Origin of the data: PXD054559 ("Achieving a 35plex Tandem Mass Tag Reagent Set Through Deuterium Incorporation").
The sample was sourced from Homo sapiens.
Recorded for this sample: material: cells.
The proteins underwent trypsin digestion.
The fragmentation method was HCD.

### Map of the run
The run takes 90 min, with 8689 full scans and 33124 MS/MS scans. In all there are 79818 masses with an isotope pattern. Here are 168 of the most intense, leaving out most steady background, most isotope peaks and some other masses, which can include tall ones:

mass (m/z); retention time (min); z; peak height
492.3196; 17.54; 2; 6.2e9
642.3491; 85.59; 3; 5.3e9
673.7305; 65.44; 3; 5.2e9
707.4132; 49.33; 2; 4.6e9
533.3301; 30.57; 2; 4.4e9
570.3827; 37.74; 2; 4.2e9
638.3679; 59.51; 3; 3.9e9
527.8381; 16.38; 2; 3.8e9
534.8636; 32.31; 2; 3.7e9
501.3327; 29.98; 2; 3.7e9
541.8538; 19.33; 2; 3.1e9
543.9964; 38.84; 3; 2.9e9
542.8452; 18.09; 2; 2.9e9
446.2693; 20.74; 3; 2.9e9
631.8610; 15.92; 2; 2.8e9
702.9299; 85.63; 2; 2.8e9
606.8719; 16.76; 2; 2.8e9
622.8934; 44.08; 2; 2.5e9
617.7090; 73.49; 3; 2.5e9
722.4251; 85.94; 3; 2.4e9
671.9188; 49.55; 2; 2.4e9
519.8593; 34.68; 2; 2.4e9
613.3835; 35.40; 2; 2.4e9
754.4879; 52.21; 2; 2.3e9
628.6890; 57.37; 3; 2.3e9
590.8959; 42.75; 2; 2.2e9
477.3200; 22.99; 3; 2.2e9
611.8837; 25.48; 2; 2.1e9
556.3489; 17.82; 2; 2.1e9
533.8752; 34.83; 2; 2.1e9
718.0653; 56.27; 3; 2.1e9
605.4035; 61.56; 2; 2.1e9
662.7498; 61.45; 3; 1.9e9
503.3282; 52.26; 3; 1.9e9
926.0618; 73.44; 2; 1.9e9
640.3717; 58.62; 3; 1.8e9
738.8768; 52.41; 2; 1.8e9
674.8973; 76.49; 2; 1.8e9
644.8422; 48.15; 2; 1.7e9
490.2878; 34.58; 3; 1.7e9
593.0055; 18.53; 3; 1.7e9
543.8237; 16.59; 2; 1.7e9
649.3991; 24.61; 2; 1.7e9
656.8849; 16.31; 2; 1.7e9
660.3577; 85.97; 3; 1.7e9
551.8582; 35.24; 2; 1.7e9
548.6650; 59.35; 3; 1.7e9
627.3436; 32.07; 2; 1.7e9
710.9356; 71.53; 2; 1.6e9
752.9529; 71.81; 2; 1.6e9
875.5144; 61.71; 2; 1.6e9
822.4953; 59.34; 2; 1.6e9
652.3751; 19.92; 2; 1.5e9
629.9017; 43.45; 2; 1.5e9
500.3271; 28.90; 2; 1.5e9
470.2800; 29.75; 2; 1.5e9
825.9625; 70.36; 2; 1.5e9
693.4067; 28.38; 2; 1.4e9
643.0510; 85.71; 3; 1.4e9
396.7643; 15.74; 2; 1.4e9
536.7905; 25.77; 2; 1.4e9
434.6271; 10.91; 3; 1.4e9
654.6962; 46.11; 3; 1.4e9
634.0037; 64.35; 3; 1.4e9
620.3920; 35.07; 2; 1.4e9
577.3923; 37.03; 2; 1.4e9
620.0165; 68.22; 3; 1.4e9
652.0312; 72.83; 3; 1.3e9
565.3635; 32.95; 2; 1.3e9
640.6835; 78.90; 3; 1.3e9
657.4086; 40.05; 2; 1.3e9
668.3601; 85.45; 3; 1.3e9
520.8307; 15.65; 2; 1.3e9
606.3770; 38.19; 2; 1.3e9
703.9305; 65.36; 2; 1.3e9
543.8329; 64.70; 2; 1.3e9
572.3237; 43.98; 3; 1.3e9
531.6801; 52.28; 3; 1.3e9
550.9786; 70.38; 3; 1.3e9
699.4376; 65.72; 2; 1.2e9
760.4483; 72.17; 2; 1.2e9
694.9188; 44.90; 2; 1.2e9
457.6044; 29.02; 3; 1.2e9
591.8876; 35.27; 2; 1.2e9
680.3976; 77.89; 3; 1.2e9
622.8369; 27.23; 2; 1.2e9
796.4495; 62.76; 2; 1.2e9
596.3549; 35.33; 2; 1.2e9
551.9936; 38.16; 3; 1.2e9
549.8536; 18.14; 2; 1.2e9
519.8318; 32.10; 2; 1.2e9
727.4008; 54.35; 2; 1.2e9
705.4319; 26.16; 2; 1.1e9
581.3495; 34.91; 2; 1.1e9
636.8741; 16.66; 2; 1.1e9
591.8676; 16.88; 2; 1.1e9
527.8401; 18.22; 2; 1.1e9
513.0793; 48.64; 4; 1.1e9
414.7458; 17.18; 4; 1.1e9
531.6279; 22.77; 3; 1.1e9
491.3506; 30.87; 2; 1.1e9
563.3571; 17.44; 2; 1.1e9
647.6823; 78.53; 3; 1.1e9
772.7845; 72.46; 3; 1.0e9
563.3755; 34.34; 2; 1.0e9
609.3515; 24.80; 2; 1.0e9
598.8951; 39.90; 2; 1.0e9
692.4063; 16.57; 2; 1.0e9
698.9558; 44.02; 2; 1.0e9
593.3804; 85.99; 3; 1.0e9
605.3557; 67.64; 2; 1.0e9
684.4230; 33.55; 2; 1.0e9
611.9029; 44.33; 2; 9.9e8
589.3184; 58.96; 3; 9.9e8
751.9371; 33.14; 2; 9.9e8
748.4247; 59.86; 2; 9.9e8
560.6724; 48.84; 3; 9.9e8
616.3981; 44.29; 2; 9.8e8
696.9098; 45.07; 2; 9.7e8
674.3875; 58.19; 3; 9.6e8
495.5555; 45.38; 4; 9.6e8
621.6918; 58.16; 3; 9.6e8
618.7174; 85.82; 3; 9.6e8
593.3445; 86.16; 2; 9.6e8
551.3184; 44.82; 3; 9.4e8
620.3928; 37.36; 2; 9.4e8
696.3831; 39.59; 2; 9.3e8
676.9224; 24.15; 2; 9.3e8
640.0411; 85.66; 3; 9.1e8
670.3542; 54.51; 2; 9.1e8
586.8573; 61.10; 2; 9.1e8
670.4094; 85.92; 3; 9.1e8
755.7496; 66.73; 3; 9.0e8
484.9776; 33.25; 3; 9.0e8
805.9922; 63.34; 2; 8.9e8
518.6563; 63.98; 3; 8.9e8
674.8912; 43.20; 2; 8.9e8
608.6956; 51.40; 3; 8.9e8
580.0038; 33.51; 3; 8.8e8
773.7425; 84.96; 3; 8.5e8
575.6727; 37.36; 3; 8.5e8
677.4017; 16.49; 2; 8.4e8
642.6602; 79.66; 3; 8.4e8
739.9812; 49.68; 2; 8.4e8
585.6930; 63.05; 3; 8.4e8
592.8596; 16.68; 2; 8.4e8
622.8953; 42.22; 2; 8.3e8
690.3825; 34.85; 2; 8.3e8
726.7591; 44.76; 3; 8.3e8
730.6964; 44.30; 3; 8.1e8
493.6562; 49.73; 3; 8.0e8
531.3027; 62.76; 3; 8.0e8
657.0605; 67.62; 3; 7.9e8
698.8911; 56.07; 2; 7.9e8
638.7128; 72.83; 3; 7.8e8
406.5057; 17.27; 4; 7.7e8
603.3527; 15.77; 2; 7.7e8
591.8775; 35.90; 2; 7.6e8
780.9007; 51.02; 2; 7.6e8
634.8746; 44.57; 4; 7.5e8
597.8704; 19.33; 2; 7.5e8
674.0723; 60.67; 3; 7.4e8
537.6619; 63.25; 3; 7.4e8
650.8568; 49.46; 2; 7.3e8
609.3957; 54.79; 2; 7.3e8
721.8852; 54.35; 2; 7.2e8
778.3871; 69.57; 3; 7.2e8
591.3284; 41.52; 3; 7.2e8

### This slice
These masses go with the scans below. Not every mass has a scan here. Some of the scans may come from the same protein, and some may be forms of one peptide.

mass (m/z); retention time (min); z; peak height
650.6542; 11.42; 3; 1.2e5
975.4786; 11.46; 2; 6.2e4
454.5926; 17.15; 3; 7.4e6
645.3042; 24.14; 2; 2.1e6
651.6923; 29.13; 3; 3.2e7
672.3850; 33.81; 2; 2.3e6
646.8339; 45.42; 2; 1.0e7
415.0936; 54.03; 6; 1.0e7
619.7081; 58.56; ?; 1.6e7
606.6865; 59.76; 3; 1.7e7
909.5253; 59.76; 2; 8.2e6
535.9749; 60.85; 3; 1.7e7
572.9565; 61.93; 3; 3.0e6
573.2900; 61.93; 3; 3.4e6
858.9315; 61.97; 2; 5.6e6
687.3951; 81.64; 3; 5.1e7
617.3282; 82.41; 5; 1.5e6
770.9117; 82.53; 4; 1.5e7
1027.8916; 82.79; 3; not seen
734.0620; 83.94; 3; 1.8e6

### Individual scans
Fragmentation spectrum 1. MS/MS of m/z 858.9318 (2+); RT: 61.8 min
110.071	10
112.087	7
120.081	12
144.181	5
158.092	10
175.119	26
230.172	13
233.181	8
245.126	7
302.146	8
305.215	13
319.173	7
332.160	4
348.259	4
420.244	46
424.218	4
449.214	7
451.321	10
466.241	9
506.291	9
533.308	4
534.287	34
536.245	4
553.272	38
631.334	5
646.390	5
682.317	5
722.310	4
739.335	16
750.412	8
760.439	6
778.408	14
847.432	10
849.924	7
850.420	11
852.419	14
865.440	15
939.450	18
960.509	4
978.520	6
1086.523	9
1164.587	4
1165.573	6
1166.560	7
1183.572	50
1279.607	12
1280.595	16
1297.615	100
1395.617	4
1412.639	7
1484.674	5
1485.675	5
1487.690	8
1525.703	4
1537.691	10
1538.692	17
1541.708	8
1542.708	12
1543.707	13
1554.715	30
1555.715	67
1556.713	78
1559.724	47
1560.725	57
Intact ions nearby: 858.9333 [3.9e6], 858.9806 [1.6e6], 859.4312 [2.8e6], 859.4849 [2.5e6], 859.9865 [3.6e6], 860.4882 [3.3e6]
Peak annotations: 112.087 imm R-NH3, 120.081 imm F, 158.092 y1-NH3, 175.119 y1, 245.126 y2-NH3, 302.146 y3-NH3, 305.215 cleaved tag, 319.173 y3, 332.160 internal PFS, 420.244 b1, 449.214 y4-NH3, 466.241 y4, 506.291 a2, 534.287 b2, 536.245 y5-NH3, 553.272 y5, 631.334 b3, 682.317 y6, 722.310 y7-NH3, 739.335 y7, 750.412 a4, 778.408 b4, 847.432 b5-H2O, 849.924 p-H2O^2+, 850.420 p-NH3^2+, 852.419 y8, 865.440 b5, 939.450 y9, 960.509 b6-H2O, 978.520 b6, 1086.523 y10, 1164.587 b8, 1165.573 y11-H2O, 1166.560 y11-NH3, 1183.572 y11, 1279.607 y12-H2O, 1280.595 y12-NH3, 1297.615 y12, 1525.703 b12-NH3
Hits:
  [+304.2071]-DNPFSLGESFGSR	0.99

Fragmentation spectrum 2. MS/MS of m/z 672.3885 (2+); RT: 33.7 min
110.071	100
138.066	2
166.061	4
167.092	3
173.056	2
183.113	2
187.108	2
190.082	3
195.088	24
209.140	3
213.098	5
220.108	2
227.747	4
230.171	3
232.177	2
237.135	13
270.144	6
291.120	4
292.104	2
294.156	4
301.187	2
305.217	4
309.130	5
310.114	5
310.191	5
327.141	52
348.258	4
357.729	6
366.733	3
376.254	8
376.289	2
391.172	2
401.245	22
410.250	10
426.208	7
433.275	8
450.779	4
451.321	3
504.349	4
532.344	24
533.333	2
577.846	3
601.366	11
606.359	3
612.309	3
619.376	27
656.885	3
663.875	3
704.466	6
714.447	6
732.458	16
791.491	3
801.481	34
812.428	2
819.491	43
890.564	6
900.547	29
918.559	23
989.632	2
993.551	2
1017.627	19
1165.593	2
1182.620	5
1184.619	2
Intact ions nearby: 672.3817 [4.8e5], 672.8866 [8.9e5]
Peak annotations: 110.071 imm H, 167.092 internal HG-CO, 173.056 y2-NH3, 187.108 internal VS, 190.082 y2, 195.088 internal HG, 209.140 internal VH-CO, 237.135 internal VH, 294.156 internal VHG, 305.217 cleaved tag, 309.130 y3-H2O, 310.114 y3-NH3, 327.141 y3, 348.258 a1, 376.254 b1, 426.208 y4, 433.275 b2, 504.349 a3, 532.344 b3, 577.846 b9^2+, 601.366 b4-H2O, 606.359 b10^2+, 612.309 y6, 619.376 b4, 663.875 p-NH3^2+, 704.466 a5, 714.447 b5-H2O, 732.458 b5, 791.491 a6, 801.481 b6-H2O, 812.428 y8, 819.491 b6, 890.564 a7, 900.547 b7-H2O, 918.559 b7, 989.632 a8, 1017.627 b8
Hits:
  [+304.2071]-AGVSISVVHGN	0.99

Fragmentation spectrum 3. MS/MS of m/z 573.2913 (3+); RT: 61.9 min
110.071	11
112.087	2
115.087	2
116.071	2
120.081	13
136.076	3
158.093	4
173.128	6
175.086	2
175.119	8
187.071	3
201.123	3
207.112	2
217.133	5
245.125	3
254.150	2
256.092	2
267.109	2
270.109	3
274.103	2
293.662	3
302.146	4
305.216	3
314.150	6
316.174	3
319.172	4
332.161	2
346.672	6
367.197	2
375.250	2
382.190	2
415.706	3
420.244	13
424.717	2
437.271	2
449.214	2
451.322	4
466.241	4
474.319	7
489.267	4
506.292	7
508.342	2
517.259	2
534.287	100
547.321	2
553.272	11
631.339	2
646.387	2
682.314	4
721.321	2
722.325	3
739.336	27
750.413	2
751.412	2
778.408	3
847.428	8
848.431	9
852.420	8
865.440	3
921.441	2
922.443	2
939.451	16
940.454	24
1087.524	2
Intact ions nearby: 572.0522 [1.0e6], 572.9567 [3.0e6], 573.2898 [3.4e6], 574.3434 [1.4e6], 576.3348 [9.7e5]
Peak annotations: 112.087 imm R-NH3, 120.081 imm F, 158.093 y1-NH3, 173.128 internal SL-CO, 175.119 y1, 187.071 internal GE, 201.123 internal SL, 245.125 y2-NH3, 256.092 internal GES-H2O, 274.103 internal GES, 302.146 y3-NH3, 305.216 cleaved tag, 314.150 internal PFS-H2O, 319.172 y3, 332.161 internal PFS, 420.244 b1, 449.214 y4-NH3, 466.241 y4, 506.292 a2, 517.259 b2-NH3, 534.287 b2, 553.272 y5, 631.339 b3, 682.314 y6, 721.321 y7-H2O, 722.325 y7-H2O isotope, 739.336 y7, 750.413 a4, 751.412 a4 isotope, 778.408 b4, 847.428 b5-H2O, 848.431 b5-H2O isotope, 852.420 y8, 865.440 b5, 921.441 y9-H2O, 922.443 y9-H2O isotope, 939.451 y9, 940.454 y9 isotope
Hits:
  [+304.2071]-DNPFSLGESFGSR as its M+1 isotope	0.99

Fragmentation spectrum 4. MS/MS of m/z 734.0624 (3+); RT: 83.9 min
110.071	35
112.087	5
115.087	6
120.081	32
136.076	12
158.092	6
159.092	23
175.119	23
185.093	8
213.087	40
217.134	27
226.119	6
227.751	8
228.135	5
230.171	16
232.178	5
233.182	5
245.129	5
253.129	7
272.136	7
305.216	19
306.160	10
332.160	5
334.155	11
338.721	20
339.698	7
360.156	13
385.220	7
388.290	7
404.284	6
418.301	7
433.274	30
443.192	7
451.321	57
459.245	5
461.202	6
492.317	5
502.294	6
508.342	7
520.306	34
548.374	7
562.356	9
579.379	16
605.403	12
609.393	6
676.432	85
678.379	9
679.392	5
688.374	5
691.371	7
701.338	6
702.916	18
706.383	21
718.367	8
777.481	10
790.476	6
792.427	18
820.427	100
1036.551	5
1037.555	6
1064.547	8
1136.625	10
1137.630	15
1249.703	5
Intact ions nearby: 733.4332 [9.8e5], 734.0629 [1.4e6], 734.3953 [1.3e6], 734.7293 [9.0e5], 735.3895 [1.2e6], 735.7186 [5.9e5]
Peak annotations: 120.081 imm F, 159.092 imm W, 185.093 internal PD-CO, 213.087 internal PD, 217.134 internal PF-CO, 226.119 internal PQ, 245.129 internal PF, 305.216 cleaved tag, 338.721 y3^2+, 360.156 internal FPD, 433.274 b1, 451.321 y1, 461.202 internal PDFT, 492.317 a2, 502.294 b2-H2O, 520.306 b2, 562.356 y2-NH3, 579.379 y2, 676.432 y3, 688.374 b3-H2O, 706.383 b3, 777.481 y4, 820.427 b4, 1036.551 a6, 1064.547 b6, 1136.625 y7
Hits:
  [+304.2071]-QSWNPFPDFTPQK[+304.2071]	0.99

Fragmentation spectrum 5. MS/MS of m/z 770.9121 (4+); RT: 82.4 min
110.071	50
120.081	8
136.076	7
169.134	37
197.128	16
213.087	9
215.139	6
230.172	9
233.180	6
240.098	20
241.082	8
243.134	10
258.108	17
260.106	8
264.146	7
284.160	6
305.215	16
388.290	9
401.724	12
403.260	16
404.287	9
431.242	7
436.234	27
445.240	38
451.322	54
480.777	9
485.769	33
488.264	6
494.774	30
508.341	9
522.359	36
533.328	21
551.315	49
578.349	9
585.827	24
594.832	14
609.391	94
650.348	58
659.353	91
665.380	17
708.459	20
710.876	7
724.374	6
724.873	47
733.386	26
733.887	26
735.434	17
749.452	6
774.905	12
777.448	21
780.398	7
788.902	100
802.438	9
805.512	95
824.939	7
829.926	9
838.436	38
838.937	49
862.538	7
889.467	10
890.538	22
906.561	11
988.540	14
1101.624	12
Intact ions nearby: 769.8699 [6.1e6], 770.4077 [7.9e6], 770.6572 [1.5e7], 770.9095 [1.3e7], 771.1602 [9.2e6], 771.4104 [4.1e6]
Peak annotations: 110.071 imm H, 169.134 internal PV-CO, 197.128 internal PV, 215.139 internal IE-CO, 240.098 internal EQ-H2O, 243.134 internal IE, 258.108 internal EQ, 260.106 internal MQ, 284.160 internal PVS, 305.215 cleaved tag, 401.724 b5^2+, 403.260 y5^2+, 436.234 b6-H2O^2+, 445.240 b6^2+, 451.322 y1, 485.769 b7-H2O^2+, 494.774 b7^2+, 522.359 y2, 551.315 b8^2+, 578.349 b3, 585.827 b9-H2O^2+, 594.832 b9^2+, 609.391 y3, 650.348 b10-H2O^2+, 659.353 b10^2+, 665.380 b4, 708.459 y4, 724.873 b11^2+, 788.902 b12^2+, 802.438 b5, 805.512 y5, 829.926 b13-NH3^2+, 838.436 b13^2+, 838.937 b13^2+ isotope, 889.467 b6, 906.561 y6, 988.540 b7, 1101.624 b8
Hits:
  [+304.2071]-SSVSHSVLSEMQVIEQETPVSAK[+304.2071]	0.90

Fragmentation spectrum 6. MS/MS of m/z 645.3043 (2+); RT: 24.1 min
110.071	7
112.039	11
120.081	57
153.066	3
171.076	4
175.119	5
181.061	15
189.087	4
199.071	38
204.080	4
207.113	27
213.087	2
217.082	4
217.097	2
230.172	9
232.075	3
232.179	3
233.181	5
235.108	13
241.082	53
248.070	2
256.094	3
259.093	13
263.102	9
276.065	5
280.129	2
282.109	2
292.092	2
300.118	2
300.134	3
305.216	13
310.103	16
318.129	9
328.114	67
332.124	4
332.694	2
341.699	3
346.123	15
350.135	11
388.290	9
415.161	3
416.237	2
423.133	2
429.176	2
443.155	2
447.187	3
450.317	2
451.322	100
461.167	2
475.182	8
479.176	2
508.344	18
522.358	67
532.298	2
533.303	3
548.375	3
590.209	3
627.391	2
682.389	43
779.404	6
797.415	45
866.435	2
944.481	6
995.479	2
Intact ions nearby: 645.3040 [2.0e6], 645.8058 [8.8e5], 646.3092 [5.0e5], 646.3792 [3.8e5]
Peak annotations: 120.081 imm F, 189.087 internal ES-CO, 199.071 internal ES-H2O, 204.080 internal C[+57.0215]A-CO, 207.113 internal SF-CO, 217.082 internal ES, 217.097 internal SF-H2O, 232.075 internal C[+57.0215]A, 235.108 internal SF, 241.082 b2-H2O, 248.070 internal DC[+57.0215]-CO, 259.093 b2, 263.102 internal FD, 276.065 internal DC[+57.0215], 305.216 cleaved tag, 318.129 a3, 328.114 b3-H2O, 332.124 internal SFD-H2O, 346.123 b3, 350.135 internal SFD, 423.133 internal FDC[+57.0215], 451.322 y1, 475.182 b4-H2O, 479.176 internal ESFD, 522.358 y2, 590.209 b5-H2O, 682.389 y3, 779.404 y4-H2O, 797.415 y4, 944.481 y5
Hits:
  [+42.0106]-SESFDC[+57.0215]AK[+304.2071]	0.99

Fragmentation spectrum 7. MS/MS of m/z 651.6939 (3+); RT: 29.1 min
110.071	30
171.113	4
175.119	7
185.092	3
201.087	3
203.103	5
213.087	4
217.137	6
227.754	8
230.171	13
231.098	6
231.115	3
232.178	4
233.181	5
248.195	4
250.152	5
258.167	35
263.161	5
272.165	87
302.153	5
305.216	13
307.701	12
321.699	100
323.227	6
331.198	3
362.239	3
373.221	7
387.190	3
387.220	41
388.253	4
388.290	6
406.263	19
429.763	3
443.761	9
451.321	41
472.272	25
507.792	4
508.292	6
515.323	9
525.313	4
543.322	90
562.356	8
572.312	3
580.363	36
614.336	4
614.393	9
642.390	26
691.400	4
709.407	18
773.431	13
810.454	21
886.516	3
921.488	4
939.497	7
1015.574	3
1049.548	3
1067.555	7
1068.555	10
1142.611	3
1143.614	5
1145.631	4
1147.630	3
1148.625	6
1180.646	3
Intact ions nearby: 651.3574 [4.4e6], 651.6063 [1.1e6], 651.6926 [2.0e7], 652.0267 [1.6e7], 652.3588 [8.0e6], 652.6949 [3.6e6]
Peak annotations: 110.071 imm H, 171.113 internal LG, 201.087 internal AE, 203.103 internal ET-CO, 213.087 internal ET-H2O, 231.098 internal ET, 231.115 internal VM, 263.161 b2-H2O^2+, 272.165 b2^2+, 302.153 internal MLG, 305.216 cleaved tag, 321.699 b3^2+, 387.220 b4^2+, 406.263 b1, 443.761 b5^2+, 451.321 y1, 472.272 b6^2+, 507.792 b7^2+, 515.323 a2, 525.313 b2-H2O, 543.322 b2, 562.356 y2-H2O, 572.312 b8^2+, 580.363 y2, 614.393 a3, 642.390 b3, 691.400 y3-H2O, 709.407 y3, 773.431 b4, 810.454 y4, 886.516 b5, 921.488 y5-H2O, 939.497 y5, 1049.548 y7-H2O, 1067.555 y7, 1143.614 b8, 1180.646 y8
Hits:
  [+304.2071]-THVMLGAETEEK[+304.2071]	0.99

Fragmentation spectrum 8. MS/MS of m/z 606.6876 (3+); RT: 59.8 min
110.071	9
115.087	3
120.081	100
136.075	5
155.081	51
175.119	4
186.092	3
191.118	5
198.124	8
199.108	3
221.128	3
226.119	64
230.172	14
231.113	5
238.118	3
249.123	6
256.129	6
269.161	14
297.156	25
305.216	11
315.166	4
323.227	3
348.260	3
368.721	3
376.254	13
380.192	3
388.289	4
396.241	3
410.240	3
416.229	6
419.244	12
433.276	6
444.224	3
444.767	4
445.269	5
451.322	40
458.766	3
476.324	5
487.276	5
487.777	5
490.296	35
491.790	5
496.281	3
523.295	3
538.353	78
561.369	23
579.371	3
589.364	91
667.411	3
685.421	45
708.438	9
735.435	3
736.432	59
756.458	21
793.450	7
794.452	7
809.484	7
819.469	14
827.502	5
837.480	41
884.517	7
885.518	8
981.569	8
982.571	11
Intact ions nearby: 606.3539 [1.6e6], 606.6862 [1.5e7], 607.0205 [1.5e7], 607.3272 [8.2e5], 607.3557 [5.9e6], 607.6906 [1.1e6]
Peak annotations: 120.081 imm F, 155.081 internal PG, 199.108 internal TP, 221.128 internal FT-CO, 226.119 internal PGA, 231.113 internal FT-H2O, 238.118 internal TPG-H2O, 249.123 internal FT, 256.129 internal TPG, 297.156 internal PGAA, 305.216 cleaved tag, 348.260 a1, 376.254 b1, 433.276 b2, 444.224 internal PGAAF, 451.322 y1, 490.296 b3, 538.353 y2, 561.369 a4, 589.364 b4, 667.411 y3-H2O, 685.421 y3, 708.438 a5, 736.432 b5, 756.458 y4, 809.484 y5-H2O, 819.469 b6-H2O, 827.502 y5, 837.480 b6, 884.517 y6, 885.518 y6 isotope, 981.569 y7
Hits:
  [+304.2071]-AGGVFTPGAAFSK[+304.2071]	0.99

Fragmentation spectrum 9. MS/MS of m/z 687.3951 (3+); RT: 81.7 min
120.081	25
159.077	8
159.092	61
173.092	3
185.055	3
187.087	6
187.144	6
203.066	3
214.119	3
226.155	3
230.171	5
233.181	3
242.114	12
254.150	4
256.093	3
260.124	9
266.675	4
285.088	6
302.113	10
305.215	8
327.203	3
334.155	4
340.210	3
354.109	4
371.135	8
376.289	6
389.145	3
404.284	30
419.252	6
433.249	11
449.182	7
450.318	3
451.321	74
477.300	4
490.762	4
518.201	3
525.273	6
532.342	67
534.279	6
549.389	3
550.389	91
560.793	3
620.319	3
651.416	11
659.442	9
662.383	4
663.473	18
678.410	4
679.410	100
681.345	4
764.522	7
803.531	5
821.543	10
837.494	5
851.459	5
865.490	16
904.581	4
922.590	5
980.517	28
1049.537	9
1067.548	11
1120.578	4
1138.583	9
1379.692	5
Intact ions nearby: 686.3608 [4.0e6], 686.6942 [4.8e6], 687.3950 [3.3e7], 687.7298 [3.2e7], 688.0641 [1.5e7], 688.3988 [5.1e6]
Peak annotations: 120.081 imm F, 159.077 internal SA, 159.092 imm W, 173.092 internal AT, 185.055 internal DS-H2O, 203.066 internal DS, 242.114 internal SAT-H2O, 260.124 internal SAT, 302.113 internal WD, 305.215 cleaved tag, 334.155 internal FW, 371.135 internal WDS-H2O, 376.289 a1, 389.145 internal WDS, 404.284 b1, 449.182 internal FWD, 451.321 y1, 532.342 b2, 550.389 y2, 651.416 a3, 662.383 b3-NH3, 663.473 y3, 679.410 b3, 764.522 y4, 803.531 y5-H2O, 821.543 y5, 837.494 a4, 865.490 b4, 904.581 y6-H2O, 922.590 y6, 980.517 b5, 1049.537 b6-H2O, 1067.548 b6, 1120.578 b7-H2O, 1138.583 b7, 1379.692 b10-H2O
Hits:
  [+304.2071]-VQFWDSATGTLVK[+304.2071]	0.99

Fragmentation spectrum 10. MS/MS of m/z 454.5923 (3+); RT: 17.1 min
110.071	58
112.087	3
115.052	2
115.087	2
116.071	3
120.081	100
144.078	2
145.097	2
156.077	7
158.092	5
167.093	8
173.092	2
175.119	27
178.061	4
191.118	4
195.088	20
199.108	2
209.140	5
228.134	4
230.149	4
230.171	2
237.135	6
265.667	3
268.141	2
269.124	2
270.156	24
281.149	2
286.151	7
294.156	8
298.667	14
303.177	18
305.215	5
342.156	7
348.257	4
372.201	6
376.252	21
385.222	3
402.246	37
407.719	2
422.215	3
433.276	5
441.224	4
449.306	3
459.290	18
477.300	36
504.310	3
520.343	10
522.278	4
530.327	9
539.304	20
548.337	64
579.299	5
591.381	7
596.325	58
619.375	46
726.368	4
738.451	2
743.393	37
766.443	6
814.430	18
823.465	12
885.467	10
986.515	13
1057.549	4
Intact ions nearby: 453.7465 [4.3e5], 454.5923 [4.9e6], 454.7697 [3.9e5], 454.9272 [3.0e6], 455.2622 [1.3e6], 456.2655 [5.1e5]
Peak annotations: 110.071 imm H, 112.087 imm R-NH3, 120.081 imm F, 145.097 internal TA-CO, 158.092 y1-NH3, 167.093 internal GH-CO, 173.092 internal TA, 175.119 y1, 195.088 internal GH, 209.140 internal HV-CO, 228.134 internal VQ, 237.135 internal HV, 270.156 y4^2+, 286.151 y2-NH3, 294.156 internal GHV, 298.667 y5^2+, 303.177 y2, 305.215 cleaved tag, 342.156 internal FGH, 348.257 a1, 372.201 y6^2+, 376.252 b1, 385.222 y3-NH3, 402.246 y3, 407.719 y7^2+, 422.215 internal GHVQ, 441.224 internal FGHV, 449.306 a2, 459.290 b2-H2O, 477.300 b2, 520.343 a3, 522.278 y4-NH3, 530.327 b3-H2O, 539.304 y4, 548.337 b3, 579.299 y5-NH3, 591.381 a4, 596.325 y5, 619.375 b4, 726.368 y6-NH3, 738.451 a5, 743.393 y6, 766.443 b5, 814.430 y7, 823.465 b6, 885.467 y8, 986.515 y9
Hits:
  [+304.2071]-ATAAFGHVQR	0.99

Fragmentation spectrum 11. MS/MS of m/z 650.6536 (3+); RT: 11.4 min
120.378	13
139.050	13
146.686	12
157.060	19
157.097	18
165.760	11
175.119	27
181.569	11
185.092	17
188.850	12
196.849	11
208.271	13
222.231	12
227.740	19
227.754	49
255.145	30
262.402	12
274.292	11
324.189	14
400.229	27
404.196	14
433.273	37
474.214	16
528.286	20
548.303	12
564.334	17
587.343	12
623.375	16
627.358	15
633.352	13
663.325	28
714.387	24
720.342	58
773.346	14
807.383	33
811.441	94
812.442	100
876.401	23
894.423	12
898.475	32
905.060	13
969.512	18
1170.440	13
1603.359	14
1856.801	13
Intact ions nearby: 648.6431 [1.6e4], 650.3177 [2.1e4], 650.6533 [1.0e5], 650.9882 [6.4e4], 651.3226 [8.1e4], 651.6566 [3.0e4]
Peak annotations: 157.097 internal SP-CO, 175.119 y1, 185.092 internal SP, 255.145 y2-NH3, 400.229 y4, 433.273 b1, 528.286 y5, 548.303 b2, 627.358 y6, 663.325 b3, 714.387 y7, 720.342 b4, 807.383 b5, 811.441 y8, 876.401 b6-H2O, 894.423 b6, 898.475 y9, 969.512 y10
Hits:
  [+304.2071]-QDDGSSSASPSVQGAPR	0.99

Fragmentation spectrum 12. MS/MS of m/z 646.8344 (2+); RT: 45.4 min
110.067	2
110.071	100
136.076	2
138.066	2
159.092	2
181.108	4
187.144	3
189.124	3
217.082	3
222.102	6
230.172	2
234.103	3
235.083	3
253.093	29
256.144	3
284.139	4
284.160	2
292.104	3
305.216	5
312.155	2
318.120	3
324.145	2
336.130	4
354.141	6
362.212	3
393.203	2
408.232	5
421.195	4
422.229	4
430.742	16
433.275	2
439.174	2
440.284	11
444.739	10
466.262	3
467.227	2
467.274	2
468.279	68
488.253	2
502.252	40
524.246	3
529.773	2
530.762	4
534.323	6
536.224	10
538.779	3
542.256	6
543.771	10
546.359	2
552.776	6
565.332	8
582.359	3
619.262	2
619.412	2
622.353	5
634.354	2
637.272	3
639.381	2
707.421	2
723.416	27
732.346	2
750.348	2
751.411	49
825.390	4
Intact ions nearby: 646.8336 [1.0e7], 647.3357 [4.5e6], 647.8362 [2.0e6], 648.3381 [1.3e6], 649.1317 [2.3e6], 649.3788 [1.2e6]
Peak annotations: 110.071 imm H, 136.076 imm Y, 159.092 imm W, 189.124 y2, 217.082 internal DT, 253.093 internal HD, 256.144 internal PW-CO, 284.139 internal PW, 305.216 cleaved tag, 324.145 internal WH, 336.130 internal HDT-H2O, 354.141 internal HDT, 439.174 internal WHD, 440.284 a1, 444.739 b4^2+, 467.227 internal HDTL, 468.279 b1, 502.252 b5^2+, 524.246 y5-H2O, 536.224 internal PWHD, 542.256 y5, 543.771 b6-H2O^2+, 552.776 b6^2+, 565.332 b2, 637.272 internal PWHDT, 723.416 a3, 751.411 b3, 825.390 y7
Hits:
  [+304.2071]-YPWHDTLG	0.85
  other	0.15

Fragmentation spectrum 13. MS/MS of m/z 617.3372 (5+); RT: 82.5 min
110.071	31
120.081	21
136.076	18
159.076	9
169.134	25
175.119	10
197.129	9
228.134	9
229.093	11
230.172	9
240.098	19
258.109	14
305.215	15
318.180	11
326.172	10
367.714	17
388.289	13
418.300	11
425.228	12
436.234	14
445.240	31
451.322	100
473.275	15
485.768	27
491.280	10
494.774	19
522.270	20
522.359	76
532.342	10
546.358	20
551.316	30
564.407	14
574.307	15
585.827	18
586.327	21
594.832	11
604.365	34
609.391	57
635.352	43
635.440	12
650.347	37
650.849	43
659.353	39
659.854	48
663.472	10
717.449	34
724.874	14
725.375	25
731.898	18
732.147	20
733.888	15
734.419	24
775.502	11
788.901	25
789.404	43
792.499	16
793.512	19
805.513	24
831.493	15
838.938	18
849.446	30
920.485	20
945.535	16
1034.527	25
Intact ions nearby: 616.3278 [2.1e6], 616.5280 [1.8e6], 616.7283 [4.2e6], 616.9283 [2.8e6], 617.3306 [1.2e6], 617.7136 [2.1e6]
Peak annotations: 110.071 imm H, 305.215 cleaved tag, 436.234 b6-H2O^2+, 445.240 b6^2+, 451.322 y1, 485.768 b7-H2O^2+, 494.774 b7^2+, 522.359 y2, 551.316 b8^2+, 585.827 b9-H2O^2+, 586.327 b9-H2O^2+ isotope, 594.832 b9^2+, 609.391 y3, 650.347 b10-H2O^2+, 650.849 b10-H2O^2+ isotope, 659.353 b10^2+, 659.854 b10^2+ isotope, 724.874 b11^2+, 725.375 b11^2+ isotope, 788.901 b12^2+, 789.404 b12^2+ isotope, 805.513 y5
Hits:
  [+304.2071]-SSVSHSVLSEMQVIEQETPVSAK[+304.2071] as its M+2 isotope	0.98

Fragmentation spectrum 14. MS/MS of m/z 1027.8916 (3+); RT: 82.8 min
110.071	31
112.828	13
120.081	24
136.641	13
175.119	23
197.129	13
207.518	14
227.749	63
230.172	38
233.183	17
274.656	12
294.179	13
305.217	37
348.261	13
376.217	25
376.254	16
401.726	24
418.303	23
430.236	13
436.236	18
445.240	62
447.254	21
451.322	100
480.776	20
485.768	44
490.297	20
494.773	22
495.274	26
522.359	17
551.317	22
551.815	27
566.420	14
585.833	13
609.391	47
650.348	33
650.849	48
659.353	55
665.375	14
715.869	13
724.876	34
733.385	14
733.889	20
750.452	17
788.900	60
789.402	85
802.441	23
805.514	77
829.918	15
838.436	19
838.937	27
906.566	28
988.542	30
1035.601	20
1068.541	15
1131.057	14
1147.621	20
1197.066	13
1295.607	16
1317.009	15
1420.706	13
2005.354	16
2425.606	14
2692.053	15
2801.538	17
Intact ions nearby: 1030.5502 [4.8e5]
Peak annotations: 110.071 imm H, 197.129 internal PV, 305.217 cleaved tag, 401.726 b5^2+, 436.236 b6-H2O^2+, 445.240 b6^2+, 451.322 y1, 485.768 b7-H2O^2+, 494.773 b7^2+, 495.274 b7^2+ isotope, 522.359 y2, 551.317 b8^2+, 551.815 b8^2+ isotope, 585.833 b9-H2O^2+, 609.391 y3, 650.348 b10-H2O^2+, 650.849 b10-H2O^2+ isotope, 659.353 b10^2+, 665.375 b4, 715.869 b11-H2O^2+, 724.876 b11^2+, 788.900 b12^2+, 789.402 b12^2+ isotope, 802.441 b5, 805.514 y5, 829.918 b13-NH3^2+, 838.436 b13^2+, 838.937 b13^2+ isotope, 906.566 y6, 988.542 b7, 1035.601 y7
Hits:
  [+304.2071]-SSVSHSVLSEMQVIEQETPVSAK[+304.2071] as its M+1 isotope	0.98

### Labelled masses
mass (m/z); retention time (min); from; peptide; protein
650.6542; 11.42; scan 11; [+304.2071]-QDDGSSSASPSVQGAPR; WASH6P
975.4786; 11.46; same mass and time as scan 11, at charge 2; [+304.2071]-QDDGSSSASPSVQGAPR; WASH6P
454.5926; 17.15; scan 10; [+304.2071]-ATAAFGHVQR; CPOX
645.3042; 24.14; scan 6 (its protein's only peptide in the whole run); [+42.0106]-SESFDC[+57.0215]AK[+304.2071]; FHL3 (rests on one peptide)
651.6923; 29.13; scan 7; [+304.2071]-THVMLGAETEEK[+304.2071]; WASH6P (or a close relative)
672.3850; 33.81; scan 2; [+304.2071]-AGVSISVVHGN; CPOX
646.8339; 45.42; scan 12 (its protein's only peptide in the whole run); [+304.2071]-YPWHDTLG; OXA1L (rests on one peptide)
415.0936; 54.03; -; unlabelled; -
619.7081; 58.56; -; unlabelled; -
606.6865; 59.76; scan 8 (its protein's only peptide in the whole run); [+304.2071]-AGGVFTPGAAFSK[+304.2071]; SCCPDH (rests on one peptide)
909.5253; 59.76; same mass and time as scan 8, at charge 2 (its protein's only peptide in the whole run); [+304.2071]-AGGVFTPGAAFSK[+304.2071]; SCCPDH (rests on one peptide)
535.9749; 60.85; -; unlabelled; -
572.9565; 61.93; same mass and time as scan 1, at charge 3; [+304.2071]-DNPFSLGESFGSR; ARFGAP2
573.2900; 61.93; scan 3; [+304.2071]-DNPFSLGESFGSR as its M+1 isotope; ARFGAP2
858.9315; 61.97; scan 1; [+304.2071]-DNPFSLGESFGSR; ARFGAP2
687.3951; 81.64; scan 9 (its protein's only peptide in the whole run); [+304.2071]-VQFWDSATGTLVK[+304.2071]; UTP4 (rests on one peptide)
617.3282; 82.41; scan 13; [+304.2071]-SSVSHSVLSEMQVIEQETPVSAK[+304.2071] as its M+2 isotope; ARFGAP2
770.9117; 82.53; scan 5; [+304.2071]-SSVSHSVLSEMQVIEQETPVSAK[+304.2071]; ARFGAP2
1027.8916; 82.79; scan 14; [+304.2071]-SSVSHSVLSEMQVIEQETPVSAK[+304.2071] as its M+1 isotope; ARFGAP2
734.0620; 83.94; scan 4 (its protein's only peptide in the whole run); [+304.2071]-QSWNPFPDFTPQK[+304.2071]; ZHX1 (rests on one peptide)

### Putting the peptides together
- Scans 1, 3, 5, 13 and 14: 2 peptides of ADP-ribosylation factor GTPase-activating protein 2 (ARFGAP2, Q8N6H7). These scans cover residues 314-336 and 360-372 of its 521 residues.
- Scans 2 and 10: 2 peptides of Oxygen-dependent coproporphyrinogen-III oxidase, mitochondrial (CPOX, P36551). These scans cover residues 89-98 and 203-213 of its 454 residues.
- Scans 7 and 11: 2 peptides of WAS protein family homolog 6 (WASH6P, Q9NQA3). These scans cover residues 181-192 and 319-335 of its 447 residues. 1 of the peptides could also come from a close relative.